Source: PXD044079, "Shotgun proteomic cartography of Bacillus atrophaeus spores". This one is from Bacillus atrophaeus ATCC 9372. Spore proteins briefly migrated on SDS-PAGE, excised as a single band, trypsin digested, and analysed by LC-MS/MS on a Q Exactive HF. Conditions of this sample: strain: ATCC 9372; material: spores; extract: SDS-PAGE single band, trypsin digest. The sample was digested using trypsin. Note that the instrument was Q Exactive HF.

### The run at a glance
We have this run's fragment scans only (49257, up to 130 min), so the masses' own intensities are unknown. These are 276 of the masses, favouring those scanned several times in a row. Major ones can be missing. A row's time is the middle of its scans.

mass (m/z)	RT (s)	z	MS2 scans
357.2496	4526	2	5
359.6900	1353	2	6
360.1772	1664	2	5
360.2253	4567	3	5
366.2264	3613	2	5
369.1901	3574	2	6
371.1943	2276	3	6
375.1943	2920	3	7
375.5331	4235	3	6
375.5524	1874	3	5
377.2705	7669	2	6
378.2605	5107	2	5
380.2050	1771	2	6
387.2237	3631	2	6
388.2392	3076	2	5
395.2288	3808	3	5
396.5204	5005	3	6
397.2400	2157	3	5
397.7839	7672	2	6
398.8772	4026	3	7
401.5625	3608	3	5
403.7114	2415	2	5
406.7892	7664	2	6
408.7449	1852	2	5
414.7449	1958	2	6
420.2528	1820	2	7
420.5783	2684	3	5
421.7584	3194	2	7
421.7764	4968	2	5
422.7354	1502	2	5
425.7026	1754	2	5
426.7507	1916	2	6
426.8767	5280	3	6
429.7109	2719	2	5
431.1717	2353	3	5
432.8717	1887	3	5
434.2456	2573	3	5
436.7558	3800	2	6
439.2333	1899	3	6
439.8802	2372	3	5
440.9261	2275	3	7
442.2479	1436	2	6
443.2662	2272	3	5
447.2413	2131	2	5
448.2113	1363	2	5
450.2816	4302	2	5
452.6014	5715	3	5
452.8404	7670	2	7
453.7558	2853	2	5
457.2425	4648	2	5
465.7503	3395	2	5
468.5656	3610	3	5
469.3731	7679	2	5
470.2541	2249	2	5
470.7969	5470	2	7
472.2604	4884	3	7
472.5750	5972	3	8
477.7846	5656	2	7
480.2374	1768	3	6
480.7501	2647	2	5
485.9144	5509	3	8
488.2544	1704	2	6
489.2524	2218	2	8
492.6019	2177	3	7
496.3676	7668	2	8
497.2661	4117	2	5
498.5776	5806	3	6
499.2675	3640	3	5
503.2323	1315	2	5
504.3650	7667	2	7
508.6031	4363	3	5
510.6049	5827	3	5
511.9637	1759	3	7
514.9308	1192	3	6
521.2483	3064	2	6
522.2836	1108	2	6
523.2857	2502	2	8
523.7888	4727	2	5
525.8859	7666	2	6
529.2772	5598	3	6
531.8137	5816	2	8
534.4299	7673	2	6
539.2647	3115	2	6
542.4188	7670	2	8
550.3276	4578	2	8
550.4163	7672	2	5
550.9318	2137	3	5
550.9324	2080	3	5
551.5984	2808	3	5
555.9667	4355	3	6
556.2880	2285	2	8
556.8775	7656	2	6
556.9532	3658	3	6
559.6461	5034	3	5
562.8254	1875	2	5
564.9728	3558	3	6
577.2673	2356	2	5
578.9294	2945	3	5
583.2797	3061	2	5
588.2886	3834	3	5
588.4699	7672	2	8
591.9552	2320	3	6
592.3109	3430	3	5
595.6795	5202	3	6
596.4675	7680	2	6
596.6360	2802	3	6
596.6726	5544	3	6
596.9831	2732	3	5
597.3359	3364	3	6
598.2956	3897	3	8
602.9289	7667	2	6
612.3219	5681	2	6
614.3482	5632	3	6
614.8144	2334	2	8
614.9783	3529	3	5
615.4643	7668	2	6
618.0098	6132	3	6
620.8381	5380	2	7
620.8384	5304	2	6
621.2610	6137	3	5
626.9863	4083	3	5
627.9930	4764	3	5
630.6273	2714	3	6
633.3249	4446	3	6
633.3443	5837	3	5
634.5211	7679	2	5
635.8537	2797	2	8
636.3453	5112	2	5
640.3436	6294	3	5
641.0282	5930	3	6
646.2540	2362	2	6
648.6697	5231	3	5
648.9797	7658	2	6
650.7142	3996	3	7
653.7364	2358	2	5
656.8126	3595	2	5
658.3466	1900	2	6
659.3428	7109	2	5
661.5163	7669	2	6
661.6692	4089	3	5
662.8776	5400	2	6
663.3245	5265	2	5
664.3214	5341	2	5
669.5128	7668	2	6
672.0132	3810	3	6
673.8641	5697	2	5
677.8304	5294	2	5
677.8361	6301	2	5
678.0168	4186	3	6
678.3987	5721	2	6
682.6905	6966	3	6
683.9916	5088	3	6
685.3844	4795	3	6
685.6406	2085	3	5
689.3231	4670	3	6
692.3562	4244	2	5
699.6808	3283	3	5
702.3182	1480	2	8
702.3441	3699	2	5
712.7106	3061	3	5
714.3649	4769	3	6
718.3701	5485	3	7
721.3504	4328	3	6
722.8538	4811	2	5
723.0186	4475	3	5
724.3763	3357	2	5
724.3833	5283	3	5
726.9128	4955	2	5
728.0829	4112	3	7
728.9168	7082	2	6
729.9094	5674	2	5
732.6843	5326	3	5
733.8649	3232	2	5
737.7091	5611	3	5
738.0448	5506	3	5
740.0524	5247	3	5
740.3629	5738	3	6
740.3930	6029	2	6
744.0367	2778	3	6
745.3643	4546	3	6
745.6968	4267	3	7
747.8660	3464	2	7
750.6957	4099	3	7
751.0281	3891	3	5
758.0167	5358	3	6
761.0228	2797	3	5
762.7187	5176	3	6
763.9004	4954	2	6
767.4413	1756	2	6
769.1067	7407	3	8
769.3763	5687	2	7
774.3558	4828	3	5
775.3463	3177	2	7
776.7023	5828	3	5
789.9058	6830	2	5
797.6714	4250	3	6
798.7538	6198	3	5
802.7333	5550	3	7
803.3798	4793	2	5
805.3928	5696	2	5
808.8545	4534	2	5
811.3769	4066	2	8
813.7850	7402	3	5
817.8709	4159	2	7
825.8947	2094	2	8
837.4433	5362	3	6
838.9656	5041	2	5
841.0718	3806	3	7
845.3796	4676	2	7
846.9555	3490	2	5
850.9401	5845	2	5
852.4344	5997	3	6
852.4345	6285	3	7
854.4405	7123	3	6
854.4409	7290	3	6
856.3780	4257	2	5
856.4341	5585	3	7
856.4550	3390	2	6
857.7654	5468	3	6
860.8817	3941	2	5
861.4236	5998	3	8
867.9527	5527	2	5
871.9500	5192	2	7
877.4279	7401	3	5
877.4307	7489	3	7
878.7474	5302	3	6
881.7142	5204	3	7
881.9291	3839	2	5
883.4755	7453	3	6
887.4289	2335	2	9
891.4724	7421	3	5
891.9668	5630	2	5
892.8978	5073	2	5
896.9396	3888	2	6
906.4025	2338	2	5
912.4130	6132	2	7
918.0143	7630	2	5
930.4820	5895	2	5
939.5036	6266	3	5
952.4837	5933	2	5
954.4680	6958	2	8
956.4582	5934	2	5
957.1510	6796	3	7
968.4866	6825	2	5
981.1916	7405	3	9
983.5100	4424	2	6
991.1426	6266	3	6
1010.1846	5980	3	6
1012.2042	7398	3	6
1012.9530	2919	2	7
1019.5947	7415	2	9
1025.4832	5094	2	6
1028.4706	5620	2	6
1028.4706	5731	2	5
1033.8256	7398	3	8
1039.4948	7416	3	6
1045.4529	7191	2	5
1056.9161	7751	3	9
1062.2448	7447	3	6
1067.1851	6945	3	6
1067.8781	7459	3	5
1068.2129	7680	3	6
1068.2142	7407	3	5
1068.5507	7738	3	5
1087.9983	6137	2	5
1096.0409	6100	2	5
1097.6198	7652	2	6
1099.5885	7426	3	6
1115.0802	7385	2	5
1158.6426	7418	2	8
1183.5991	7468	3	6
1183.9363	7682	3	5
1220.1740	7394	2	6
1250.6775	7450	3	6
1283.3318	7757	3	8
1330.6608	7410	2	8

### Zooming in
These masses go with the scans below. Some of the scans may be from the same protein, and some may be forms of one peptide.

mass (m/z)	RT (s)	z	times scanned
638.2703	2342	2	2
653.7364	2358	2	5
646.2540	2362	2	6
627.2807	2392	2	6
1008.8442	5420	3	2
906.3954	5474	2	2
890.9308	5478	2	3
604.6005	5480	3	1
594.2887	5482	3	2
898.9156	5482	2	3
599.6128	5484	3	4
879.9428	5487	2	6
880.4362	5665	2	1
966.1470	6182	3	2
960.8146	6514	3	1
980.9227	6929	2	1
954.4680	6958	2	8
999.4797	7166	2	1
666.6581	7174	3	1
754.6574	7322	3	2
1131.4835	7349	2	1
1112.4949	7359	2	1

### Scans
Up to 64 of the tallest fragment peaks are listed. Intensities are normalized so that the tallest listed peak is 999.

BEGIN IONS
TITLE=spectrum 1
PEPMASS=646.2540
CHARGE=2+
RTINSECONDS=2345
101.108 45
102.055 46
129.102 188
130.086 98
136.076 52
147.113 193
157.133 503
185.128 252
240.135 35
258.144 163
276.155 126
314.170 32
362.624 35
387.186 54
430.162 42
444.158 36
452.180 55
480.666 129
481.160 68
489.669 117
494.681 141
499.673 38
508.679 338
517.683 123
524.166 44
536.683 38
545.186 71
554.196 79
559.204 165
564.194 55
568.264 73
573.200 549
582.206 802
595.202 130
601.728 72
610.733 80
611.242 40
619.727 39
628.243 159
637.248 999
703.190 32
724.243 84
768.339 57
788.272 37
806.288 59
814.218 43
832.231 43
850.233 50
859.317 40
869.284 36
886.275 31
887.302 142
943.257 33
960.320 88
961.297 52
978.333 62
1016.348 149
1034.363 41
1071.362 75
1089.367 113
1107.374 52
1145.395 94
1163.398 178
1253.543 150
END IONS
Match: ALEGDAEYEEK, carrying a calcium ion in place of two protons (+37.947 Da) at an undetermined site 90%
From: Elongation factor Tu (tuf, A0ABN3ZL50)
Annotated peaks: 147.11 y1 +K | 276.16 y2 +E | 568.26 y4 +YE | 768.34 y6 +AE | 978.33 y8 +GD[+37.9469] | 489.67 y8^2+ | 1107.37 y9 +E | 554.20 y9^2+ | 610.73 y10^2+ +L | 185.13 b2 +AL | 314.17 b3 +E | 524.17 b5 +GD[+37.9469] | 595.20 b6 +A | 724.24 b7 +E | 887.30 b8 +Y | 1016.35 b9 +E | 1145.40 b10 +E | 129.10 y1-H2O | 130.09 y1-NH3 | 258.14 y2-H2O | 387.19 y3-H2O | 960.32 y8-H2O | 961.30 y8-NH3 | 480.67 y8-H2O^2+ | 481.16 y8-NH3^2+ | 1089.37 y9-H2O | 545.19 y9-H2O^2+ | 601.73 y10-H2O^2+ | 157.13 a2 | 859.32 a8 | 637.25 p-H2O^2+ | 101.11 immonium K | 102.06 immonium E | 136.08 immonium Y

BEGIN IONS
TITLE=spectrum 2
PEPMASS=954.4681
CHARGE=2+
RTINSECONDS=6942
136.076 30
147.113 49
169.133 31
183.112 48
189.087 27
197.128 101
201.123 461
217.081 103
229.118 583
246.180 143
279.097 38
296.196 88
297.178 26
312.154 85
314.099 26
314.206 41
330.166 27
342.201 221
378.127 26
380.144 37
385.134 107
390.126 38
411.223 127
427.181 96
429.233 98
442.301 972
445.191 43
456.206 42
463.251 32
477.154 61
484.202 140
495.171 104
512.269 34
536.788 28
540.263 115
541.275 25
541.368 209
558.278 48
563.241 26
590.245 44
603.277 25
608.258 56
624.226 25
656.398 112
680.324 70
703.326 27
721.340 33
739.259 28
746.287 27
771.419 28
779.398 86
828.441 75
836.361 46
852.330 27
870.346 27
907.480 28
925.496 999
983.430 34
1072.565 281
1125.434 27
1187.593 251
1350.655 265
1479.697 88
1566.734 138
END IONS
Match: DLLSEYDFPGDDVPVVK 99%
From: Elongation factor Tu (tuf, A0ABN3ZL50)
Annotated peaks: 147.11 y1 +K | 246.18 y2 +V | 442.30 y4 +PV | 541.37 y5 +V | 656.40 y6 +D | 771.42 y7 +D | 828.44 y8 +G | 925.50 y9 +P | 463.25 y9^2+ | 1072.57 y10 +F | 536.79 y10^2+ | 1187.59 y11 +D | 1350.66 y12 +Y | 1479.70 y13 +E | 1566.73 y14 +S | 229.12 b2 +DL | 342.20 b3 +L | 429.23 b4 +S | 558.28 b5 +E | 721.34 b6 +Y | 836.36 b7 +D | 983.43 b8 +F | 907.48 y9-H2O | 411.22 b4-H2O | 540.26 b5-H2O | 703.33 b6-H2O | 201.12 a2 | 314.21 a3 | 169.13 internal VP-CO | 189.09 internal SE-CO | 197.13 internal VP | 217.08 internal SE | 279.10 internal YD | 296.20 internal VPV | 312.15 internal DVP | 330.17 internal LSE | 380.14 internal SEY | 385.13 internal PGDD | 427.18 internal DDVP | 484.20 internal PGDDV | 495.17 internal SEYD | 136.08 immonium Y

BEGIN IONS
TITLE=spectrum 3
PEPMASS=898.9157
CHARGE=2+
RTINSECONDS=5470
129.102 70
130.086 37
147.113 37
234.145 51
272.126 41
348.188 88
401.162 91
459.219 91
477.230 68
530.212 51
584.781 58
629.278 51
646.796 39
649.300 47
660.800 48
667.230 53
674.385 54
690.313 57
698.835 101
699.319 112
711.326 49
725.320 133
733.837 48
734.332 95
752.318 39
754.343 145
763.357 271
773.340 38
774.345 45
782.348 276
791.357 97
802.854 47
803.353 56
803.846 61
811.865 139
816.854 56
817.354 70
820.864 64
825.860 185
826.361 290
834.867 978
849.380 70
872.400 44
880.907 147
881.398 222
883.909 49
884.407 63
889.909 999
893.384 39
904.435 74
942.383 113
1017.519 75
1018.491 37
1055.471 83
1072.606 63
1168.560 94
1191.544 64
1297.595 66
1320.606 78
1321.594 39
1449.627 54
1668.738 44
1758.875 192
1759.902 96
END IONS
Match: not identified

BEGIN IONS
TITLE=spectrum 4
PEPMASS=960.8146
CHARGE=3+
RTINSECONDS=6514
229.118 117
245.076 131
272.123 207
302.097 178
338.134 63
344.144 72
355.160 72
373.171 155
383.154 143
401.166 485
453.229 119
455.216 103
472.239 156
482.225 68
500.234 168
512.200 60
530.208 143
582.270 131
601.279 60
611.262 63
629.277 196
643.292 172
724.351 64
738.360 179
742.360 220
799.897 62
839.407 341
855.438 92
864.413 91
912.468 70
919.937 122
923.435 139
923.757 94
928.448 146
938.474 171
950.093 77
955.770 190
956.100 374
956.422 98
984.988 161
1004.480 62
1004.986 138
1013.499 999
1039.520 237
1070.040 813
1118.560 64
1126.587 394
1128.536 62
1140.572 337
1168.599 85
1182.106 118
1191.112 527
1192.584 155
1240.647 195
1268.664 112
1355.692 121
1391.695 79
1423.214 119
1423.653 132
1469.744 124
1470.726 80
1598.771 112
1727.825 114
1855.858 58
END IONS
Match: VGDEVEIIGLQEENSKTTVTGVEMFR 99%
From: Elongation factor Tu (tuf, A0ABN3ZL50)
Annotated peaks: 453.23 y3 +MFR | 582.27 y4 +E | 738.36 y6 +GV | 839.41 y7 +T | 938.47 y8 +V | 1039.52 y9 +T | 1140.57 y10 +T | 1268.66 y11 +K | 1355.69 y12 +S | 1469.74 y13 +N | 1598.77 y14 +E | 799.90 y14^2+ | 1727.83 y15 +E | 864.41 y15^2+ | 928.45 y16^2+ +Q | 984.99 y17^2+ +L | 1013.50 y18^2+ +G | 1070.04 y19^2+ +I | 1126.59 y20^2+ +I | 1191.11 y21^2+ +E | 1240.65 y22^2+ +V | 272.12 b3 +VGD | 401.17 b4 +E | 500.23 b5 +V | 629.28 b6 +E | 742.36 b7 +I | 855.44 b8 +I | 912.47 b9 +G | 919.94 y16-NH3^2+ | 1004.99 y18-NH3^2+ | 1182.11 y21-H2O^2+ | 383.15 b4-H2O | 482.23 b5-H2O | 611.26 b6-H2O | 724.35 b7-H2O | 373.17 a4 | 472.24 a5 | 601.28 a6 | 229.12 internal EV | 245.08 internal DE | 302.10 internal GDE | 344.14 internal DEV

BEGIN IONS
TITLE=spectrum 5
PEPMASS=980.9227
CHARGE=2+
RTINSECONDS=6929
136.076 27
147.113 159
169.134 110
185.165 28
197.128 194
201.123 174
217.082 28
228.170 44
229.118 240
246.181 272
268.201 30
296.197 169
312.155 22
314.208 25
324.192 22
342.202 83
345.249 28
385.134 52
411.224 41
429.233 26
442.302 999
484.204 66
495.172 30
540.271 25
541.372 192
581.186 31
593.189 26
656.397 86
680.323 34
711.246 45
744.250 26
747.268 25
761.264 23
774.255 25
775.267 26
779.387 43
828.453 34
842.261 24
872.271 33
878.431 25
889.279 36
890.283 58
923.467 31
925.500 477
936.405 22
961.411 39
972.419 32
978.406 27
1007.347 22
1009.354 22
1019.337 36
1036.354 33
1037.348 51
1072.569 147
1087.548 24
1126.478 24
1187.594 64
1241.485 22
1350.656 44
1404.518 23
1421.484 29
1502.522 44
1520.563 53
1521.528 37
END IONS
Against scan 2, this peptide measures about 52.91 Da heavier. Recurring here: that scan's y4, y5, y6, y8, y9, y10, y11 and y12. Moved by the same mass: that scan's b6 to 774.26, b7 to 889.28, b8 to 1036.35.
Match: DLLSEYDFPGDDVPVVK, carrying an iron(III) ion in place of three protons (+52.911 Da) at an undetermined site 90%
From: Elongation factor Tu (tuf, A0ABN3ZL50)
Annotated peaks: 147.11 y1 +K | 246.18 y2 +V | 345.25 y3 +V | 442.30 y4 +P | 541.37 y5 +V | 656.40 y6 +D | 828.45 y8 +GD | 925.50 y9 +P | 1072.57 y10 +F | 1187.59 y11 +D | 1350.66 y12 +Y | 229.12 b2 +DL | 342.20 b3 +L | 429.23 b4 +S | 774.26 b6 +E[+52.9115]Y | 889.28 b7 +D | 1036.35 b8 +F | 228.17 y2-H2O | 324.19 b3-H2O | 411.22 b4-H2O | 201.12 a2 | 314.21 a3 | 972.42 p-NH3^2+ | 169.13 internal VP-CO | 197.13 internal VP | 296.20 internal VPV | 312.16 internal DVP | 385.13 internal PGDD | 484.20 internal PGDDV | 136.08 immonium Y

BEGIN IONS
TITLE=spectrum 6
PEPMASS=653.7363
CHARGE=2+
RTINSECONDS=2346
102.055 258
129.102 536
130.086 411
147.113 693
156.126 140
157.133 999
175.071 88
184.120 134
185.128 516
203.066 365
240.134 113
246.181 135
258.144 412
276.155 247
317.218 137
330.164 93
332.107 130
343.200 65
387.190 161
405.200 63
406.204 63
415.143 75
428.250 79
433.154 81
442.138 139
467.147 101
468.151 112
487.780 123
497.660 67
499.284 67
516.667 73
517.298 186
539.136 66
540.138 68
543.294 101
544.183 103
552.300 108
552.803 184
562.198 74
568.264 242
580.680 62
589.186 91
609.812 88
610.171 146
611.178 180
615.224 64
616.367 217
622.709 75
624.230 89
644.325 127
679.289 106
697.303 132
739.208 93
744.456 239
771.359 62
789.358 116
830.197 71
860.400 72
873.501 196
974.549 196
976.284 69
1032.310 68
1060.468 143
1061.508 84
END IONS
Relative to scan 1, the neutral mass is about 14.96 Da heavier. Shared peaks include scan 1's b2, y1, y2 and y4. Moved by the same mass: that scan's b5 to 539.14, b6 to 610.17, b7 to 739.21.
Match: ALEGDAEYEEK, carrying an iron(III) ion in place of three protons (+52.911 Da) at an undetermined site 90%
From: Elongation factor Tu (tuf, A0ABN3ZL50)
Annotated peaks: 147.11 y1 +K | 276.16 y2 +E | 405.20 y3 +E | 568.26 y4 +Y | 697.30 y5 +E | 185.13 b2 +AL | 539.14 b5 +EGD[+52.9115] | 610.17 b6 +A | 739.21 b7 +E | 129.10 y1-H2O | 130.09 y1-NH3 | 258.14 y2-H2O | 387.19 y3-H2O | 679.29 y5-H2O | 976.28 y8-NH3 | 157.13 a2 | 102.06 immonium E

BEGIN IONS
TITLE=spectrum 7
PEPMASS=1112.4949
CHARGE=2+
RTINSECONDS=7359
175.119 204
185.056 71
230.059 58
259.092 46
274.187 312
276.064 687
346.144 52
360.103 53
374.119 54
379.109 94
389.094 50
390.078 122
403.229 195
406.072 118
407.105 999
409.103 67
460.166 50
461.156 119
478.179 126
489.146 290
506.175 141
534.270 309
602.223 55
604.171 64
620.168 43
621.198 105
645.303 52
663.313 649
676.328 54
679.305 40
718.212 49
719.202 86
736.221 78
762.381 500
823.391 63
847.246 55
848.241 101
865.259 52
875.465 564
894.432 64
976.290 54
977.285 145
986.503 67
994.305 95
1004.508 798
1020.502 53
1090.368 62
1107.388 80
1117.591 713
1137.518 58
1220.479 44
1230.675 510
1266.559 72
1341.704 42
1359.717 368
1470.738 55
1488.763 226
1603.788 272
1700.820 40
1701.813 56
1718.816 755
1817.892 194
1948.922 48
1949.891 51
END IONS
Match: C[+57.0215]DMVDDEELLELVEMEVR 99%
From: Elongation factor Tu (tuf, A0ABN3ZL50)
Annotated peaks: 175.12 y1 +R | 274.19 y2 +V | 403.23 y3 +E | 534.27 y4 +M | 663.31 y5 +E | 762.38 y6 +V | 875.47 y7 +L | 1004.51 y8 +E | 1117.59 y9 +L | 1230.68 y10 +L | 1359.72 y11 +E | 1488.76 y12 +E | 1603.79 y13 +D | 1718.82 y14 +D | 1817.89 y15 +V | 1948.92 y16 +M | 276.06 b2 +C[+57.0215]D | 407.11 b3 +M | 506.18 b4 +V | 621.20 b5 +D | 736.22 b6 +D | 994.31 b8 +EE | 1107.39 b9 +L | 1220.48 b10 +L | 645.30 y5-H2O | 986.50 y8-H2O | 1341.70 y11-H2O | 1470.74 y12-H2O | 389.09 b3-H2O | 718.21 b6-H2O | 379.11 a3 | 478.18 a4 | 259.09 internal EE | 346.14 internal DMV | 360.10 internal DDE | 374.12 internal DEE | 489.15 internal DDEE

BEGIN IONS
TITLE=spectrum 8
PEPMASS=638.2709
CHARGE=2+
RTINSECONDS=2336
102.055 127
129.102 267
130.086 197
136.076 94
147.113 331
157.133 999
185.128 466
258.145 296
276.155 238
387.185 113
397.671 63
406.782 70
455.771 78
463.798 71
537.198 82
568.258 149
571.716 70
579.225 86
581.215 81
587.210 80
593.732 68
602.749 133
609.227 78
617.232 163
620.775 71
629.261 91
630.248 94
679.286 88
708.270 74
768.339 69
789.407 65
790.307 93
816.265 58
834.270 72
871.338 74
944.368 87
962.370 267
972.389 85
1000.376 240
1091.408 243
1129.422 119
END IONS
Relative to scan 1, this peptide measures about 15.97 Da lighter. Recurring here: that scan's b2, y1, y2, y4 and y6. Moved by the same mass: that scan's b7 to 708.27, b8 to 871.34, b9 to 1000.38, b10 to 1129.42, y8 to 962.37.
Match: ALEGDAEYEEK and a sodium ion in place of a proton (+21.982 Da), position not fixed by the fragments 90%
From: Elongation factor Tu (tuf, A0ABN3ZL50)
Annotated peaks: 147.11 y1 +K | 276.16 y2 +E | 568.26 y4 +YE | 768.34 y6 +AE | 962.37 y8 +GD[+21.9819] | 1091.41 y9 +E | 602.75 y10^2+ +L | 185.13 b2 +AL | 708.27 b7 | 871.34 b8 +Y | 1000.38 b9 +E | 1129.42 b10 +E | 129.10 y1-H2O | 130.09 y1-NH3 | 258.15 y2-H2O | 387.19 y3-H2O | 679.29 y5-H2O | 944.37 y8-H2O | 537.20 y9-H2O^2+ | 157.13 a2 | 972.39 a9 | 629.26 p-H2O^2+ | 102.06 immonium E | 136.08 immonium Y

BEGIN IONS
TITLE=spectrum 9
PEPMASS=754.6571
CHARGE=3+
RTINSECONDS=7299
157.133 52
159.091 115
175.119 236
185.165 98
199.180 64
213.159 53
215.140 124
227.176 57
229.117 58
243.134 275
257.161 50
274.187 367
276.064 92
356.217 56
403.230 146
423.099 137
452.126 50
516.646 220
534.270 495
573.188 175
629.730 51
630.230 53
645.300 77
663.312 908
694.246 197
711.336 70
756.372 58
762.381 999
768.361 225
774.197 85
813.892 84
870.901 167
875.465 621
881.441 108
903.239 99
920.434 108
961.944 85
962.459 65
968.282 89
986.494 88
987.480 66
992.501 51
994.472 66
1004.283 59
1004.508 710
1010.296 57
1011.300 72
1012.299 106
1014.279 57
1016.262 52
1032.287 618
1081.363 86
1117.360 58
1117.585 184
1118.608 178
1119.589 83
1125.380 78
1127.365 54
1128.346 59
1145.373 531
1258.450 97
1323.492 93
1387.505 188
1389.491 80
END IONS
Relative to scan 7, the neutral mass is about 37.97 Da heavier. The peaks in common include that scan's y2, y3, y4, y5, y6, y7, y8 and y9. Shifted by that mass: scan 7's b6 to 774.20, b8 to 1032.29, b9 to 1145.37, b10 to 1258.45.
Match: C[+57.0215]DM[+15.9949]VDDEELLELVEMEVR and a sodium ion in place of a proton (+21.982 Da), position not fixed by the fragments 90%
From: Elongation factor Tu (tuf, A0ABN3ZL50)
Annotated peaks: 175.12 y1 +R | 274.19 y2 +V | 403.23 y3 +E | 534.27 y4 +M | 663.31 y5 +E | 762.38 y6 +V | 875.47 y7 +L | 1004.51 y8 +E | 1117.59 y9 +L | 870.90 y14^2+ | 920.43 y15^2+ +V | 276.06 b2 +C[+57.0215]D | 423.10 b3 +M[+15.9949] | 774.20 b6 +VDD[+21.9819] | 903.24 b7 +E | 1032.29 b8 +E | 1145.37 b9 +L | 1258.45 b10 +L | 1387.51 b11 +E | 257.16 y2-NH3 | 645.30 y5-H2O | 986.49 y8-H2O | 987.48 y8-NH3 | 1014.28 b8-H2O | 1127.37 b9-H2O | 1323.49 b11-CH4SO | 185.17 internal LV-CO | 199.18 internal LL-CO | 213.16 internal LV | 215.14 internal EL-CO | 227.18 internal LL | 229.12 internal VE | 243.13 internal EL | 356.22 internal ELL

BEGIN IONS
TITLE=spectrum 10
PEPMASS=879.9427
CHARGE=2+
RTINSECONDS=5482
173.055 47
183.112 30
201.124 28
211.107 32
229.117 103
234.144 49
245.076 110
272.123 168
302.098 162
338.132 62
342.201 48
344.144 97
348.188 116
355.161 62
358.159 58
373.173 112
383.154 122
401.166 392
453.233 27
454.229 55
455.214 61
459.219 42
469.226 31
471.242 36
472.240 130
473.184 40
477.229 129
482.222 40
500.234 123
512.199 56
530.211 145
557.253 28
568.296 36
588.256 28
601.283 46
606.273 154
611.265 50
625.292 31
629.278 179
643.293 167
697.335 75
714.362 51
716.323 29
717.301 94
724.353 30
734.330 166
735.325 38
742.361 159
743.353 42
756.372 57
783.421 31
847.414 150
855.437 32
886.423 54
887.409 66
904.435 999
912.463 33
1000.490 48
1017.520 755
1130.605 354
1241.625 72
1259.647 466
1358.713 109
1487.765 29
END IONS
Compared with scan 4, this peptide measures about 1121.55 Da lighter. Recurring here: scan 4's b3, b4, b5, b6, b7, b8 and b9. Shifted by that mass: that scan's y12 to 234.14 (y2 here), y13 to 348.19 (y3 here), y14 to 477.23 (y4 here), y15 to 606.27 (y5 here).
Match: VGDEVEIIGLQEENSK 99%
From: Elongation factor Tu (tuf, A0ABN3ZL50)
Annotated peaks: 234.14 y2 +SK | 348.19 y3 +N | 477.23 y4 +E | 606.27 y5 +E | 734.33 y6 +Q | 847.41 y7 +L | 904.44 y8 +G | 1017.52 y9 +I | 1130.61 y10 +I | 1259.65 y11 +E | 1358.71 y12 +V | 1487.77 y13 +E | 272.12 b3 +VGD | 401.17 b4 +E | 500.23 b5 +V | 629.28 b6 +E | 742.36 b7 +I | 855.44 b8 +I | 912.46 b9 +G | 459.22 y4-H2O | 588.26 y5-H2O | 716.32 y6-H2O | 717.30 y6-NH3 | 886.42 y8-H2O | 887.41 y8-NH3 | 1000.49 y9-NH3 | 1241.63 y11-H2O | 383.15 b4-H2O | 482.22 b5-H2O | 611.27 b6-H2O | 724.35 b7-H2O | 373.17 a4 | 472.24 a5 | 601.28 a6 | 714.36 a7 | 173.06 internal GD | 201.12 internal EV-CO | 211.11 internal EV-H2O | 229.12 internal EV | 245.08 internal DE | 302.10 internal GDE | 342.20 internal VEI | 344.14 internal DEV | 358.16 internal EVE | 471.24 internal EVEI | 473.18 internal DEVE

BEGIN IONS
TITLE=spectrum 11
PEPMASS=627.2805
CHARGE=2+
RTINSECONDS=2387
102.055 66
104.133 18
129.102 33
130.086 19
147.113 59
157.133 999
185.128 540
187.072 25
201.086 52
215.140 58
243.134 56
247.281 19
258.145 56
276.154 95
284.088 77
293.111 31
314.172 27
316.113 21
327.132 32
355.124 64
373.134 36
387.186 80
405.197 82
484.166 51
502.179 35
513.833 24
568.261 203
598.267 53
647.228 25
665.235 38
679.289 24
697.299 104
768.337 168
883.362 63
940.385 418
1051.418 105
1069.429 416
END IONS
Against scan 8, this peptide measures about 21.98 Da lighter. Recurring here: scan 8's b2, y1, y2, y4 and y6. Moved by the same mass: that scan's y8 to 940.39, y9 to 1069.43.
Match: ALEGDAEYEEK 99%
From: Elongation factor Tu (tuf, A0ABN3ZL50)
Annotated peaks: 147.11 y1 +K | 276.15 y2 +E | 405.20 y3 +E | 568.26 y4 +Y | 697.30 y5 +E | 768.34 y6 +A | 883.36 y7 +D | 940.39 y8 +G | 1069.43 y9 +E | 185.13 b2 +AL | 314.17 b3 +E | 129.10 y1-H2O | 130.09 y1-NH3 | 258.15 y2-H2O | 387.19 y3-H2O | 679.29 y5-H2O | 1051.42 y9-H2O | 157.13 a2 | 187.07 internal EG | 201.09 internal AE | 215.14 internal LE-CO | 243.13 internal LE | 293.11 internal EY | 316.11 internal DAE | 373.13 internal EGDA | 102.06 immonium E

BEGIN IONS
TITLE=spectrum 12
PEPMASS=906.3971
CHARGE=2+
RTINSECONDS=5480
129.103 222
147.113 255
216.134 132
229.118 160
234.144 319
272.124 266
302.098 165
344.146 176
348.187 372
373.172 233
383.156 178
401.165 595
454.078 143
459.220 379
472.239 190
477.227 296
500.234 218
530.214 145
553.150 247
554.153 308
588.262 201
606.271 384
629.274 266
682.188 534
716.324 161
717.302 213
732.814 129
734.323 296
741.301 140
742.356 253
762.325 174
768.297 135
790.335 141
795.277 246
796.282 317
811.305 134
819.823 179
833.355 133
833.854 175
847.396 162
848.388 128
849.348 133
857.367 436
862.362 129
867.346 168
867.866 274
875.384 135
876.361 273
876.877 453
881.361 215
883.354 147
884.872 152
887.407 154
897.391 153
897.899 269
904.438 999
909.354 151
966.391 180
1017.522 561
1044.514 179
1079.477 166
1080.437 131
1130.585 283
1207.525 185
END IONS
Against scan 10, the neutral mass is about 52.91 Da heavier. The peaks in common include that scan's b5, y2, y3, y4, y5, y6, y8 and y9. Shifted by that mass: that scan's b6 to 682.19, b7 to 795.28.
Match: VGDEVEIIGLQEENSK, carrying an iron(III) ion in place of three protons (+52.911 Da) at an undetermined site 90%
From: Elongation factor Tu (tuf, A0ABN3ZL50)
Annotated peaks: 147.11 y1 +K | 234.14 y2 +S | 348.19 y3 +N | 477.23 y4 +E | 606.27 y5 +E | 734.32 y6 +Q | 904.44 y8 +GL | 1017.52 y9 +I | 272.12 b3 +VGD | 401.17 b4 +E | 500.23 b5 +V | 682.19 b6 +E[+52.9115] | 795.28 b7 +I | 216.13 y2-H2O | 459.22 y4-H2O | 588.26 y5-H2O | 716.32 y6-H2O | 717.30 y6-NH3 | 887.41 y8-NH3 | 762.33 y13-NH3^2+ | 383.16 b4-H2O | 129.10 a2 | 373.17 a4 | 472.24 a5 | 897.39 p-H2O^2+ | 229.12 internal EV | 302.10 internal GDE | 344.15 internal DEV | 897.90 p-H2O^2+ iso1

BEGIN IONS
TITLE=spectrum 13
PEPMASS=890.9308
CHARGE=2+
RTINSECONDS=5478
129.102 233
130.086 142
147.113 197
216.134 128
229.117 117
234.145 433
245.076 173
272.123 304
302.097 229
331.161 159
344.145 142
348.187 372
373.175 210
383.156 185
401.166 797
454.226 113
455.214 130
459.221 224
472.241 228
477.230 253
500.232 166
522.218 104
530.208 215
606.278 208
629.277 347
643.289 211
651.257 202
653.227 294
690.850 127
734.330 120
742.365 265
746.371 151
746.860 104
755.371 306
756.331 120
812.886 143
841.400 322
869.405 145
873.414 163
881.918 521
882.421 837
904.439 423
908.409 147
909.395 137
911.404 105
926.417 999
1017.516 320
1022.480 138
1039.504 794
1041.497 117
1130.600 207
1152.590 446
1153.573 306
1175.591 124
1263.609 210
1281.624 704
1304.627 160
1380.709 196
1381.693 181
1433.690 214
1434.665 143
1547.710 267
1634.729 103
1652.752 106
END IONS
Match: none found

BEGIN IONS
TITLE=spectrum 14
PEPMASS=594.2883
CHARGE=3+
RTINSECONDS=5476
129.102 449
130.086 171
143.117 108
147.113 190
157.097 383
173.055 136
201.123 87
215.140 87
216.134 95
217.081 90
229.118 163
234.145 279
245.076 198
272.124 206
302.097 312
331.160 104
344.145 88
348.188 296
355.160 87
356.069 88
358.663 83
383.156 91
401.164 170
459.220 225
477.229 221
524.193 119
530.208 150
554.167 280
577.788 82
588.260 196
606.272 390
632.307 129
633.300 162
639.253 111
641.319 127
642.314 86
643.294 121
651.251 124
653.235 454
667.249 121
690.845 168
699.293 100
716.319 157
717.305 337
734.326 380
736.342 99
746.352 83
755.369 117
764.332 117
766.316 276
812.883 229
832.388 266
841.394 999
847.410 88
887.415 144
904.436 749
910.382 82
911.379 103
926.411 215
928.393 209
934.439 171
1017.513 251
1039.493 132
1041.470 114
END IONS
Against scan 10, the neutral mass is about 21.97 Da heavier. Shared peaks include that scan's y2, y3, y4, y5, y6, y7, y8 and y9. Shifted by that mass: scan 10's b6 to 651.25, b7 to 764.33, b9 to 934.44.
Match: VGDEVEIIGLQEENSK plus a sodium ion in place of a proton (+21.982 Da), site not determined 90%
From: Elongation factor Tu (tuf, A0ABN3ZL50)
Annotated peaks: 147.11 y1 +K | 234.15 y2 +S | 348.19 y3 +N | 477.23 y4 +E | 606.27 y5 +E | 734.33 y6 +Q | 847.41 y7 +L | 904.44 y8 +G | 1017.51 y9 +I | 641.32 y11^2+ +E[+21.9819]I | 690.85 y12^2+ +V | 755.37 y13^2+ +E | 812.88 y14^2+ +D | 841.39 y15^2+ +G | 157.10 b2 +VG | 272.12 b3 +D | 401.16 b4 +E | 651.25 b6 +VE[+21.9819] | 764.33 b7 +I | 934.44 b9 +IG | 130.09 y1-NH3 | 216.13 y2-H2O | 331.16 y3-NH3 | 459.22 y4-H2O | 588.26 y5-H2O | 716.32 y6-H2O | 717.31 y6-NH3 | 358.66 y6-H2O^2+ | 887.42 y8-NH3 | 632.31 y11-H2O^2+ | 746.35 y13-H2O^2+ | 832.39 y15-H2O^2+ | 383.16 b4-H2O | 129.10 a2 | 736.34 a7 | 173.06 internal GD | 201.12 internal EV-CO | 217.08 internal DE-CO | 229.12 internal EV | 245.08 internal DE | 302.10 internal GDE | 344.15 internal DEV

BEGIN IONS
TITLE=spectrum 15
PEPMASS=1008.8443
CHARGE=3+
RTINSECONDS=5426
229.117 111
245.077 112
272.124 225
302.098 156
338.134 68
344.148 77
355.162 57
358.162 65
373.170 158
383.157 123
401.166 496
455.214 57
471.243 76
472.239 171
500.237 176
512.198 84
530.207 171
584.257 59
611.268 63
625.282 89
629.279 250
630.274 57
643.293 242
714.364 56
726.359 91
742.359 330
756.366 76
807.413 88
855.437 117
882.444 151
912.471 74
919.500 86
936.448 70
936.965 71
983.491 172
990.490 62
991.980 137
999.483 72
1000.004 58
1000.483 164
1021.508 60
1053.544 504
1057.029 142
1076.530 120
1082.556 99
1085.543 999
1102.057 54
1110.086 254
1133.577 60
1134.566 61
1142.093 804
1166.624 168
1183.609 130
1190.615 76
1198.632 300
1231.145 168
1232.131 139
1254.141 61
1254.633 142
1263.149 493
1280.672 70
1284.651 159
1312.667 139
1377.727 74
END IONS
Relative to scan 4, this peptide measures about 144.09 Da heavier. Shared peaks include that scan's b3, b4, b5, b6, b7, b8 and b9. Shifted by that mass: scan 4's y4 to 726.36 (y5 here), y6 to 882.44 (y7 here), y7 to 983.49 (y8 here), y8 to 1082.56 (y9 here), y9 to 1183.61 (y10 here).
Match: VGDEVEIIGLQEENSKTTVTGVEM[+15.9949]FRK 99%
From: Elongation factor Tu (tuf, A0ABN3ZL50)
Annotated peaks: 726.36 y5 | 882.44 y7 +GV | 983.49 y8 +T | 1082.56 y9 +V | 1183.61 y10 +T | 1284.65 y11 +T | 807.41 y14^2+ +NSK | 936.45 y16^2+ +EE | 1000.48 y17^2+ +Q | 1057.03 y18^2+ +L | 1085.54 y19^2+ +G | 1142.09 y20^2+ +I | 1198.63 y21^2+ +I | 1263.15 y22^2+ +E | 1312.67 y23^2+ +V | 272.12 b3 +VGD | 401.17 b4 +E | 500.24 b5 +V | 629.28 b6 +E | 742.36 b7 +I | 855.44 b8 +I | 912.47 b9 +G | 1021.51 b19^2+ | 919.50 y8-CH4SO | 991.98 y17-NH3^2+ | 1053.54 y19-CH4SO^2+ | 1076.53 y19-H2O^2+ | 1110.09 y20-CH4SO^2+ | 1133.58 y20-NH3^2+ | 1166.62 y21-CH4SO^2+ | 1231.15 y22-CH4SO^2+ | 1254.14 y22-H2O^2+ | 1254.63 y22-NH3^2+ | 1280.67 y23-CH4SO^2+ | 383.16 b4-H2O | 611.27 b6-H2O | 373.17 a4 | 472.24 a5 | 714.36 a7 | 229.12 internal EV | 245.08 internal DE | 302.10 internal GDE | 358.16 internal EVE | 471.24 internal EVEI

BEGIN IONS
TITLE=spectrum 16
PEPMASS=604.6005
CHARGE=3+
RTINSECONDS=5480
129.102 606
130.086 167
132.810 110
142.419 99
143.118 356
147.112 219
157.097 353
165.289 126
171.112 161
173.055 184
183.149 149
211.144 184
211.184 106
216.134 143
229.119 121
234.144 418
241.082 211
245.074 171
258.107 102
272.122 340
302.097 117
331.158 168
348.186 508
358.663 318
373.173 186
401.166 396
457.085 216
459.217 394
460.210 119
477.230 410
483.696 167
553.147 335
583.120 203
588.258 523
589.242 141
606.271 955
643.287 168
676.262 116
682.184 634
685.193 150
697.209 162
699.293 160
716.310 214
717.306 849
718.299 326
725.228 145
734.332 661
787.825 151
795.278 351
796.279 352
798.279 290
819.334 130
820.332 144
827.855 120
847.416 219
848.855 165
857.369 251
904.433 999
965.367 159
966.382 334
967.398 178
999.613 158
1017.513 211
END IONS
The same neutral mass as scan 12, at another charge and at about the same time. Recurring here: scan 12's y1, y2, y3, y4, y5, y6, y8 and y9.
Match: VGDEVEIIGLQEENSK with an iron(III) ion in place of three protons (+52.911 Da) (unlocalised) 90%
From: Elongation factor Tu (tuf, A0ABN3ZL50)
Annotated peaks: 147.11 y1 +K | 234.14 y2 +S | 348.19 y3 +N | 477.23 y4 +E | 606.27 y5 +E | 734.33 y6 +Q | 847.42 y7 +L | 904.43 y8 +G | 1017.51 y9 +I | 157.10 b2 +VG | 272.12 b3 +D | 401.17 b4 +E | 682.18 b6 +VE[+52.9115] | 795.28 b7 +I | 965.37 b9 +IG | 130.09 y1-NH3 | 216.13 y2-H2O | 331.16 y3-NH3 | 459.22 y4-H2O | 460.21 y4-NH3 | 588.26 y5-H2O | 589.24 y5-NH3 | 716.31 y6-H2O | 717.31 y6-NH3 | 358.66 y6-H2O^2+ | 819.33 y14-H2O^2+ | 129.10 a2 | 373.17 a4 | 143.12 internal IG-CO | 171.11 internal IG | 173.06 internal GD | 229.12 internal EV | 245.07 internal DE | 258.11 internal QE | 302.10 internal GDE | 796.28 b7 iso1

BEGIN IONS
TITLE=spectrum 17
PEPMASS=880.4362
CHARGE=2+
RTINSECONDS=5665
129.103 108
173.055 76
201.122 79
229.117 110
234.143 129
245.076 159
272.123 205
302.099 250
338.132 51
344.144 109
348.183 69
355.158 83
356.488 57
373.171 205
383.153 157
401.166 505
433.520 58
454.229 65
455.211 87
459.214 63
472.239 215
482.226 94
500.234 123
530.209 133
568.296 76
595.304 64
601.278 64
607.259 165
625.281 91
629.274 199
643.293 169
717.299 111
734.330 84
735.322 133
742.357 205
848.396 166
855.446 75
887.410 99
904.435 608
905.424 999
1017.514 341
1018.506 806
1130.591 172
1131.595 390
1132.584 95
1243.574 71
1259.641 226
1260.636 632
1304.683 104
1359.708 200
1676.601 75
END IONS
Relative to scan 10, this peptide measures about 0.99 Da heavier. The peaks in common include scan 10's b3, b4, b5, b6, b7, b8 and y2. Moved by the same mass: scan 10's y5 to 607.26, y6 to 735.32, y7 to 848.40, y8 to 905.42, y9 to 1018.51.
Match: VGDEVEIIGLQEEN[+0.9840]SK 70%; or VGDEVEIIGLQ[+0.9840]EENSK 10%
From: Elongation factor Tu (tuf, A0ABN3ZL50), if the peptide is right
Annotated peaks (best match): 234.14 y2 +SK | 607.26 y5 +EEN[+0.9840] | 735.32 y6 +Q | 848.40 y7 +L | 905.42 y8 +G | 1018.51 y9 +I | 1131.60 y10 +I | 1260.64 y11 +E | 1359.71 y12 +V | 272.12 b3 +VGD | 401.17 b4 +E | 500.23 b5 +V | 629.27 b6 +E | 742.36 b7 +I | 855.45 b8 +I | 717.30 y6-H2O | 887.41 y8-H2O | 383.15 b4-H2O | 482.23 b5-H2O | 129.10 a2 | 373.17 a4 | 472.24 a5 | 173.06 internal GD | 201.12 internal EV-CO | 229.12 internal EV | 245.08 internal DE | 302.10 internal GDE | 344.14 internal DEV

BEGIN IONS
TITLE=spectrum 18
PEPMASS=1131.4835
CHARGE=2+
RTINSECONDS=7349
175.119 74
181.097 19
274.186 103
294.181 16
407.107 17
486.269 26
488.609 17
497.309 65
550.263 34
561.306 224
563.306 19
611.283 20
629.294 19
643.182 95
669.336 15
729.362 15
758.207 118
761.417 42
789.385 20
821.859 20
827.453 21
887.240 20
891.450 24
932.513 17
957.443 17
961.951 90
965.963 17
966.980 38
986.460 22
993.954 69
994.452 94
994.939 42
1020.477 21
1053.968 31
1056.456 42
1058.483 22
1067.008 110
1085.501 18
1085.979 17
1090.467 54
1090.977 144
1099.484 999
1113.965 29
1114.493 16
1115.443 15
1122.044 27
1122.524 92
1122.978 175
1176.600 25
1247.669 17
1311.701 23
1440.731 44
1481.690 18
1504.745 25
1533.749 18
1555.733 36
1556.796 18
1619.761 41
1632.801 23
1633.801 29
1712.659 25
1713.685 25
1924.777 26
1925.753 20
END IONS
Against scan 7, the neutral mass is about 37.98 Da heavier. Recurring here: scan 7's b3, y1 and y2.
Match: C[+57.0215]DMVDDEELLELVEM[+15.9949]EVR, carrying a sodium ion in place of a proton (+21.982 Da) at an undetermined site 90%
From: Elongation factor Tu (tuf, A0ABN3ZL50)
Annotated peaks: 175.12 y1 +R | 274.19 y2 +V | 550.26 y4 +M[+15.9949]E | 891.45 y7 +LVE | 1504.75 y12 | 1619.76 y13 +D | 993.95 y16^2+ +MVD[+21.9819] | 407.11 b3 +C[+57.0215]DM | 643.18 b5 +VD[+21.9819] | 758.21 b6 +D | 887.24 b7 +E | 486.27 y4-CH4SO | 961.95 y16-CH4SO^2+ | 1924.78 b16-CH4SO | 1099.48 p-CH4SO^2+ | 1122.98 p-NH3^2+ | 994.45 y16^2+ iso1

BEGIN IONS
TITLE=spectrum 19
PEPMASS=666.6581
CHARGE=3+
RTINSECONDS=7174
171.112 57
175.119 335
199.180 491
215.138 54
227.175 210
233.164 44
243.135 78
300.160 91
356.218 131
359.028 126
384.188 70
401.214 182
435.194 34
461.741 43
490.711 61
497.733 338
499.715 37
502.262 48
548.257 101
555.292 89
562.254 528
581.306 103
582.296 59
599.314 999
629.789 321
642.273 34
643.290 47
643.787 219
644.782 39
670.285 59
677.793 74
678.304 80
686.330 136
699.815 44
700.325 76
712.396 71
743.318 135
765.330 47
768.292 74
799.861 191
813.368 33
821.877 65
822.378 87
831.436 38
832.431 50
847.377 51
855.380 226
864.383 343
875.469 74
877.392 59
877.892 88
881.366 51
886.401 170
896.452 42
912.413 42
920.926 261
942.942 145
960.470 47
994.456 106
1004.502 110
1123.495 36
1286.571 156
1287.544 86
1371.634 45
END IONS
Match: ILELMAAVDEYIPTPER plus a calcium ion in place of two protons (+37.947 Da), site not determined 90%
From: Elongation factor Tu (tuf, A0ABN3ZL50)
Annotated peaks: 175.12 y1 +R | 401.21 y3 +PE | 502.26 y4 +T | 599.31 y5 +P | 300.16 y5^2+ | 712.40 y6 +I | 875.47 y7 +Y | 1004.50 y8 +E | 699.82 y12^2+ | 765.33 y13^2+ +M | 821.88 y14^2+ +L | 548.26 y14^3+ | 886.40 y15^2+ +E | 942.94 y16^2+ +L | 227.18 b2 +IL | 356.22 b3 +E | 994.46 b9 | 1123.50 b10 +E | 1286.57 b11 +Y | 384.19 y3-NH3 | 581.31 y5-H2O | 582.30 y5-NH3 | 813.37 y14-NH3^2+ | 877.39 y15-H2O^2+ | 877.89 y15-NH3^2+ | 199.18 a2 | 171.11 internal AV | 215.14 internal LE-CO | 243.14 internal LE | 822.38 y14^2+ iso1

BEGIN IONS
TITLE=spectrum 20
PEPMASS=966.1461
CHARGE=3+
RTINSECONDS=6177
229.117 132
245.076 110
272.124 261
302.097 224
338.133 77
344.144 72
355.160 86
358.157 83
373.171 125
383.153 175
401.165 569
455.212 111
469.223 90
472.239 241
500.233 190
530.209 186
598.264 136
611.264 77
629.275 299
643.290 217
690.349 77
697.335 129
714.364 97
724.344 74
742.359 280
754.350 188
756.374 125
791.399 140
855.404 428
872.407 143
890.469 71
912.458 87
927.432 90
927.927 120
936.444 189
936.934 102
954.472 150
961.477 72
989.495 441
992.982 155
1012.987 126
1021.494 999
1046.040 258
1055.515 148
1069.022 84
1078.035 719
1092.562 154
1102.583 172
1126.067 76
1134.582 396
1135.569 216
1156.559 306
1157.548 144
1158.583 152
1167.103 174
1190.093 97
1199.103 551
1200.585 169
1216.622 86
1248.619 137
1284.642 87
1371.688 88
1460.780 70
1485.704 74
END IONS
Compared with scan 4, the neutral mass is about 15.99 Da heavier. The peaks in common include that scan's b3, b4, b5, b6, b7 and b9. Shifted by that mass: scan 4's y3 to 469.22, y4 to 598.26, y6 to 754.35, y7 to 855.40, y8 to 954.47.
Match: VGDEVEIIGLQEENSKTTVTGVEM[+15.9949]FR 99%
From: Elongation factor Tu (tuf, A0ABN3ZL50)
Annotated peaks: 469.22 y3 +M[+15.9949]FR | 598.26 y4 +E | 697.34 y5 +V | 754.35 y6 +G | 855.40 y7 +T | 954.47 y8 +V | 1055.52 y9 +T | 1156.56 y10 +T | 1284.64 y11 +K | 1371.69 y12 +S | 872.41 y15^2+ +EEN | 936.44 y16^2+ +Q | 992.98 y17^2+ +L | 1021.49 y18^2+ +G | 1078.04 y19^2+ +I | 1134.58 y20^2+ +I | 1199.10 y21^2+ +E | 1248.62 y22^2+ +V | 272.12 b3 +VGD | 401.17 b4 +E | 500.23 b5 +V | 629.28 b6 +E | 742.36 b7 +I | 912.46 b9 +IG | 690.35 y6-CH4SO | 791.40 y7-CH4SO | 890.47 y8-CH4SO | 1092.56 y10-CH4SO | 927.43 y16-H2O^2+ | 927.93 y16-NH3^2+ | 989.50 y18-CH4SO^2+ | 1046.04 y19-CH4SO^2+ | 1069.02 y19-H2O^2+ | 1102.58 y20-CH4SO^2+ | 1126.07 y20-NH3^2+ | 1167.10 y21-CH4SO^2+ | 1190.09 y21-H2O^2+ | 383.15 b4-H2O | 611.26 b6-H2O | 724.34 b7-H2O | 1012.99 b19-NH3^2+ | 373.17 a4 | 472.24 a5 | 714.36 a7 | 229.12 internal EV | 245.08 internal DE | 302.10 internal GDE | 344.14 internal DEV | 358.16 internal EVE

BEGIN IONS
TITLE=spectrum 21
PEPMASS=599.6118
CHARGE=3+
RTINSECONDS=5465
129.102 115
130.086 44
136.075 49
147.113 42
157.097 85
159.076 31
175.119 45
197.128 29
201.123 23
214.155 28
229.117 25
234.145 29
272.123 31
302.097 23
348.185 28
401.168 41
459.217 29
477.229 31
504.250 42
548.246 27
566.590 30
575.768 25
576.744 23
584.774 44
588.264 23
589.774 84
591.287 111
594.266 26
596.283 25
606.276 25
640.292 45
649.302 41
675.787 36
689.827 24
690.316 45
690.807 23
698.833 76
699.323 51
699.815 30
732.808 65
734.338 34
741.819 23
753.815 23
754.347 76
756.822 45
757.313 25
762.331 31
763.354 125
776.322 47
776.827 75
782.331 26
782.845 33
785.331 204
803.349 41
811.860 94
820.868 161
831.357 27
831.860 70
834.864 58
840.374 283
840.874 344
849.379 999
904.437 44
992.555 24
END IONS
Relative to scan 10, the neutral mass is about 37.94 Da heavier. Shared peaks include that scan's b3, b4, y2, y3, y4, y5, y6 and y8.
Match: VGDEVEIIGLQEENSK + a calcium ion in place of two protons (+37.947 Da) (site open) 90%
From: Elongation factor Tu (tuf, A0ABN3ZL50)
Annotated peaks: 147.11 y1 +K | 234.15 y2 +S | 348.19 y3 +N | 477.23 y4 +E | 606.28 y5 +E | 734.34 y6 +Q | 904.44 y8 +GL | 649.30 y11^2+ +E[+37.9469]II | 698.83 y12^2+ +V | 763.35 y13^2+ +E | 820.87 y14^2+ +D | 849.38 y15^2+ +G | 566.59 y15^3+ | 157.10 b2 +VG | 272.12 b3 +D | 401.17 b4 +E | 130.09 y1-NH3 | 459.22 y4-H2O | 588.26 y5-H2O | 640.29 y11-H2O^2+ | 689.83 y12-H2O^2+ | 690.32 y12-NH3^2+ | 754.35 y13-H2O^2+ | 811.86 y14-H2O^2+ | 840.37 y15-H2O^2+ | 840.87 y15-NH3^2+ | 129.10 a2 | 201.12 internal EV-CO | 229.12 internal EV | 302.10 internal GDE

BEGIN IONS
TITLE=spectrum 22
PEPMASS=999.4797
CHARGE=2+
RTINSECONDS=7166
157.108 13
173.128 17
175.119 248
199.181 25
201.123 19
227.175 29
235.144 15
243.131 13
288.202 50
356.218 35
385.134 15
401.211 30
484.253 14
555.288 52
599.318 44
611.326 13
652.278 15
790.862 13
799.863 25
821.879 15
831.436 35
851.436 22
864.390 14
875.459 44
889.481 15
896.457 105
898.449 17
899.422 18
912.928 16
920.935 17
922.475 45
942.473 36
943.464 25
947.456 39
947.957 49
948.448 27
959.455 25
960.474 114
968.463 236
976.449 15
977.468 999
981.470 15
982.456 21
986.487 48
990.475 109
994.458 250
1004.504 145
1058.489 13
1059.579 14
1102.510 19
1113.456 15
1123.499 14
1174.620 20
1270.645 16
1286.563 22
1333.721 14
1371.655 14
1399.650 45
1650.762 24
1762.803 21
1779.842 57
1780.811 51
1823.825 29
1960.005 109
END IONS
Same neutral mass as scan 19, in a different charge state and at about the same time. Recurring here: scan 19's b10, b11, y1, y3, y5, y7, y8 and y14^2+.
Match: ILELMAAVDEYIPTPER with a calcium ion in place of two protons (+37.947 Da) (unlocalised) 90%
From: Elongation factor Tu (tuf, A0ABN3ZL50)
Annotated peaks: 175.12 y1 +R | 401.21 y3 +PE | 599.32 y5 +PT | 875.46 y7 +YI | 1004.50 y8 +E | 821.88 y14^2+ | 227.18 b2 +IL | 356.22 b3 +E | 994.46 b9 | 1123.50 b10 +E | 1286.56 b11 +Y | 1399.65 b12 +I | 1823.83 b16 | 157.11 y1-H2O | 484.25 y4-H2O | 986.49 y8-H2O | 976.45 b9-H2O | 199.18 a2 | 1371.66 a12 | 990.48 p-H2O^2+

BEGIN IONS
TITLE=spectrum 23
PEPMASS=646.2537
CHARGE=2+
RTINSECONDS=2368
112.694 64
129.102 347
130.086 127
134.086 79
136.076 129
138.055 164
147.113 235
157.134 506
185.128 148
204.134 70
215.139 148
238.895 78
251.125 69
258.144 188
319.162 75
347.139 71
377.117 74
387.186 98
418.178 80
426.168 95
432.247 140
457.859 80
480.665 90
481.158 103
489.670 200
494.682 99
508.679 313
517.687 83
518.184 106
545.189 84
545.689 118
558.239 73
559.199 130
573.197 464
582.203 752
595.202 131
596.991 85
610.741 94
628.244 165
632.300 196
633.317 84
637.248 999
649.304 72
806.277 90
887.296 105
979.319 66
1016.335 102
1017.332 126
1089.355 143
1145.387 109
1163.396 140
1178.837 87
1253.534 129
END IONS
Match: none found

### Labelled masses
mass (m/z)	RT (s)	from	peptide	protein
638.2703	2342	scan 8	ALEGDAEYEEK plus a sodium ion in place of a proton (+21.982 Da), site not determined	tuf
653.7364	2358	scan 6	ALEGDAEYEEK + an iron(III) ion in place of three protons (+52.911 Da) (site open)	tuf
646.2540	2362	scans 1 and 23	ALEGDAEYEEK + a calcium ion in place of two protons (+37.947 Da) (site open)	tuf
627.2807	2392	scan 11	ALEGDAEYEEK	tuf
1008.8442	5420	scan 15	VGDEVEIIGLQEENSKTTVTGVEM[+15.9949]FRK	tuf
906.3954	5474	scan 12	VGDEVEIIGLQEENSK, carrying an iron(III) ion in place of three protons (+52.911 Da) at an undetermined site	tuf
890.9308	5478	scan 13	unknown	-
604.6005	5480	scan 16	VGDEVEIIGLQEENSK plus an iron(III) ion in place of three protons (+52.911 Da), site not determined	tuf
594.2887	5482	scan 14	VGDEVEIIGLQEENSK plus a sodium ion in place of a proton (+21.982 Da), site not determined	tuf
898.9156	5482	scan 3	unknown	-
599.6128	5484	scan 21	VGDEVEIIGLQEENSK and a calcium ion in place of two protons (+37.947 Da), position not fixed by the fragments	tuf
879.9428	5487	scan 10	VGDEVEIIGLQEENSK	tuf
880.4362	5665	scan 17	VGDEVEIIGLQEEN[+0.9840]SK (uncertain)	tuf, if the peptide is right
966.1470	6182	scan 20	VGDEVEIIGLQEENSKTTVTGVEM[+15.9949]FR	tuf
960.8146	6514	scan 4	VGDEVEIIGLQEENSKTTVTGVEMFR	tuf
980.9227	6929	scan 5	DLLSEYDFPGDDVPVVK plus an iron(III) ion in place of three protons (+52.911 Da), site not determined	tuf
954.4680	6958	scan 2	DLLSEYDFPGDDVPVVK	tuf
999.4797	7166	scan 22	ILELMAAVDEYIPTPER and a calcium ion in place of two protons (+37.947 Da), position not fixed by the fragments	tuf
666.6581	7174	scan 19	ILELMAAVDEYIPTPER, carrying a calcium ion in place of two protons (+37.947 Da) at an undetermined site	tuf
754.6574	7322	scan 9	C[+57.0215]DM[+15.9949]VDDEELLELVEMEVR and a sodium ion in place of a proton (+21.982 Da), position not fixed by the fragments	tuf
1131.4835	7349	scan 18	C[+57.0215]DMVDDEELLELVEM[+15.9949]EVR plus a sodium ion in place of a proton (+21.982 Da), site not determined	tuf
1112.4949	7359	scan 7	C[+57.0215]DMVDDEELLELVEMEVR	tuf

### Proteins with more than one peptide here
- Scans 1, 2, 4, 5, 6, 7, 8, 9, 10, 11, 12, 14, 15, 16, 18, 19, 20, 21 and 22: 7 peptides of Elongation factor Tu (tuf, A0ABN3ZL50). These scans cover residues 139-173, 179-206 and 240-266 of its 396 residues. Scan 17 may belong here too.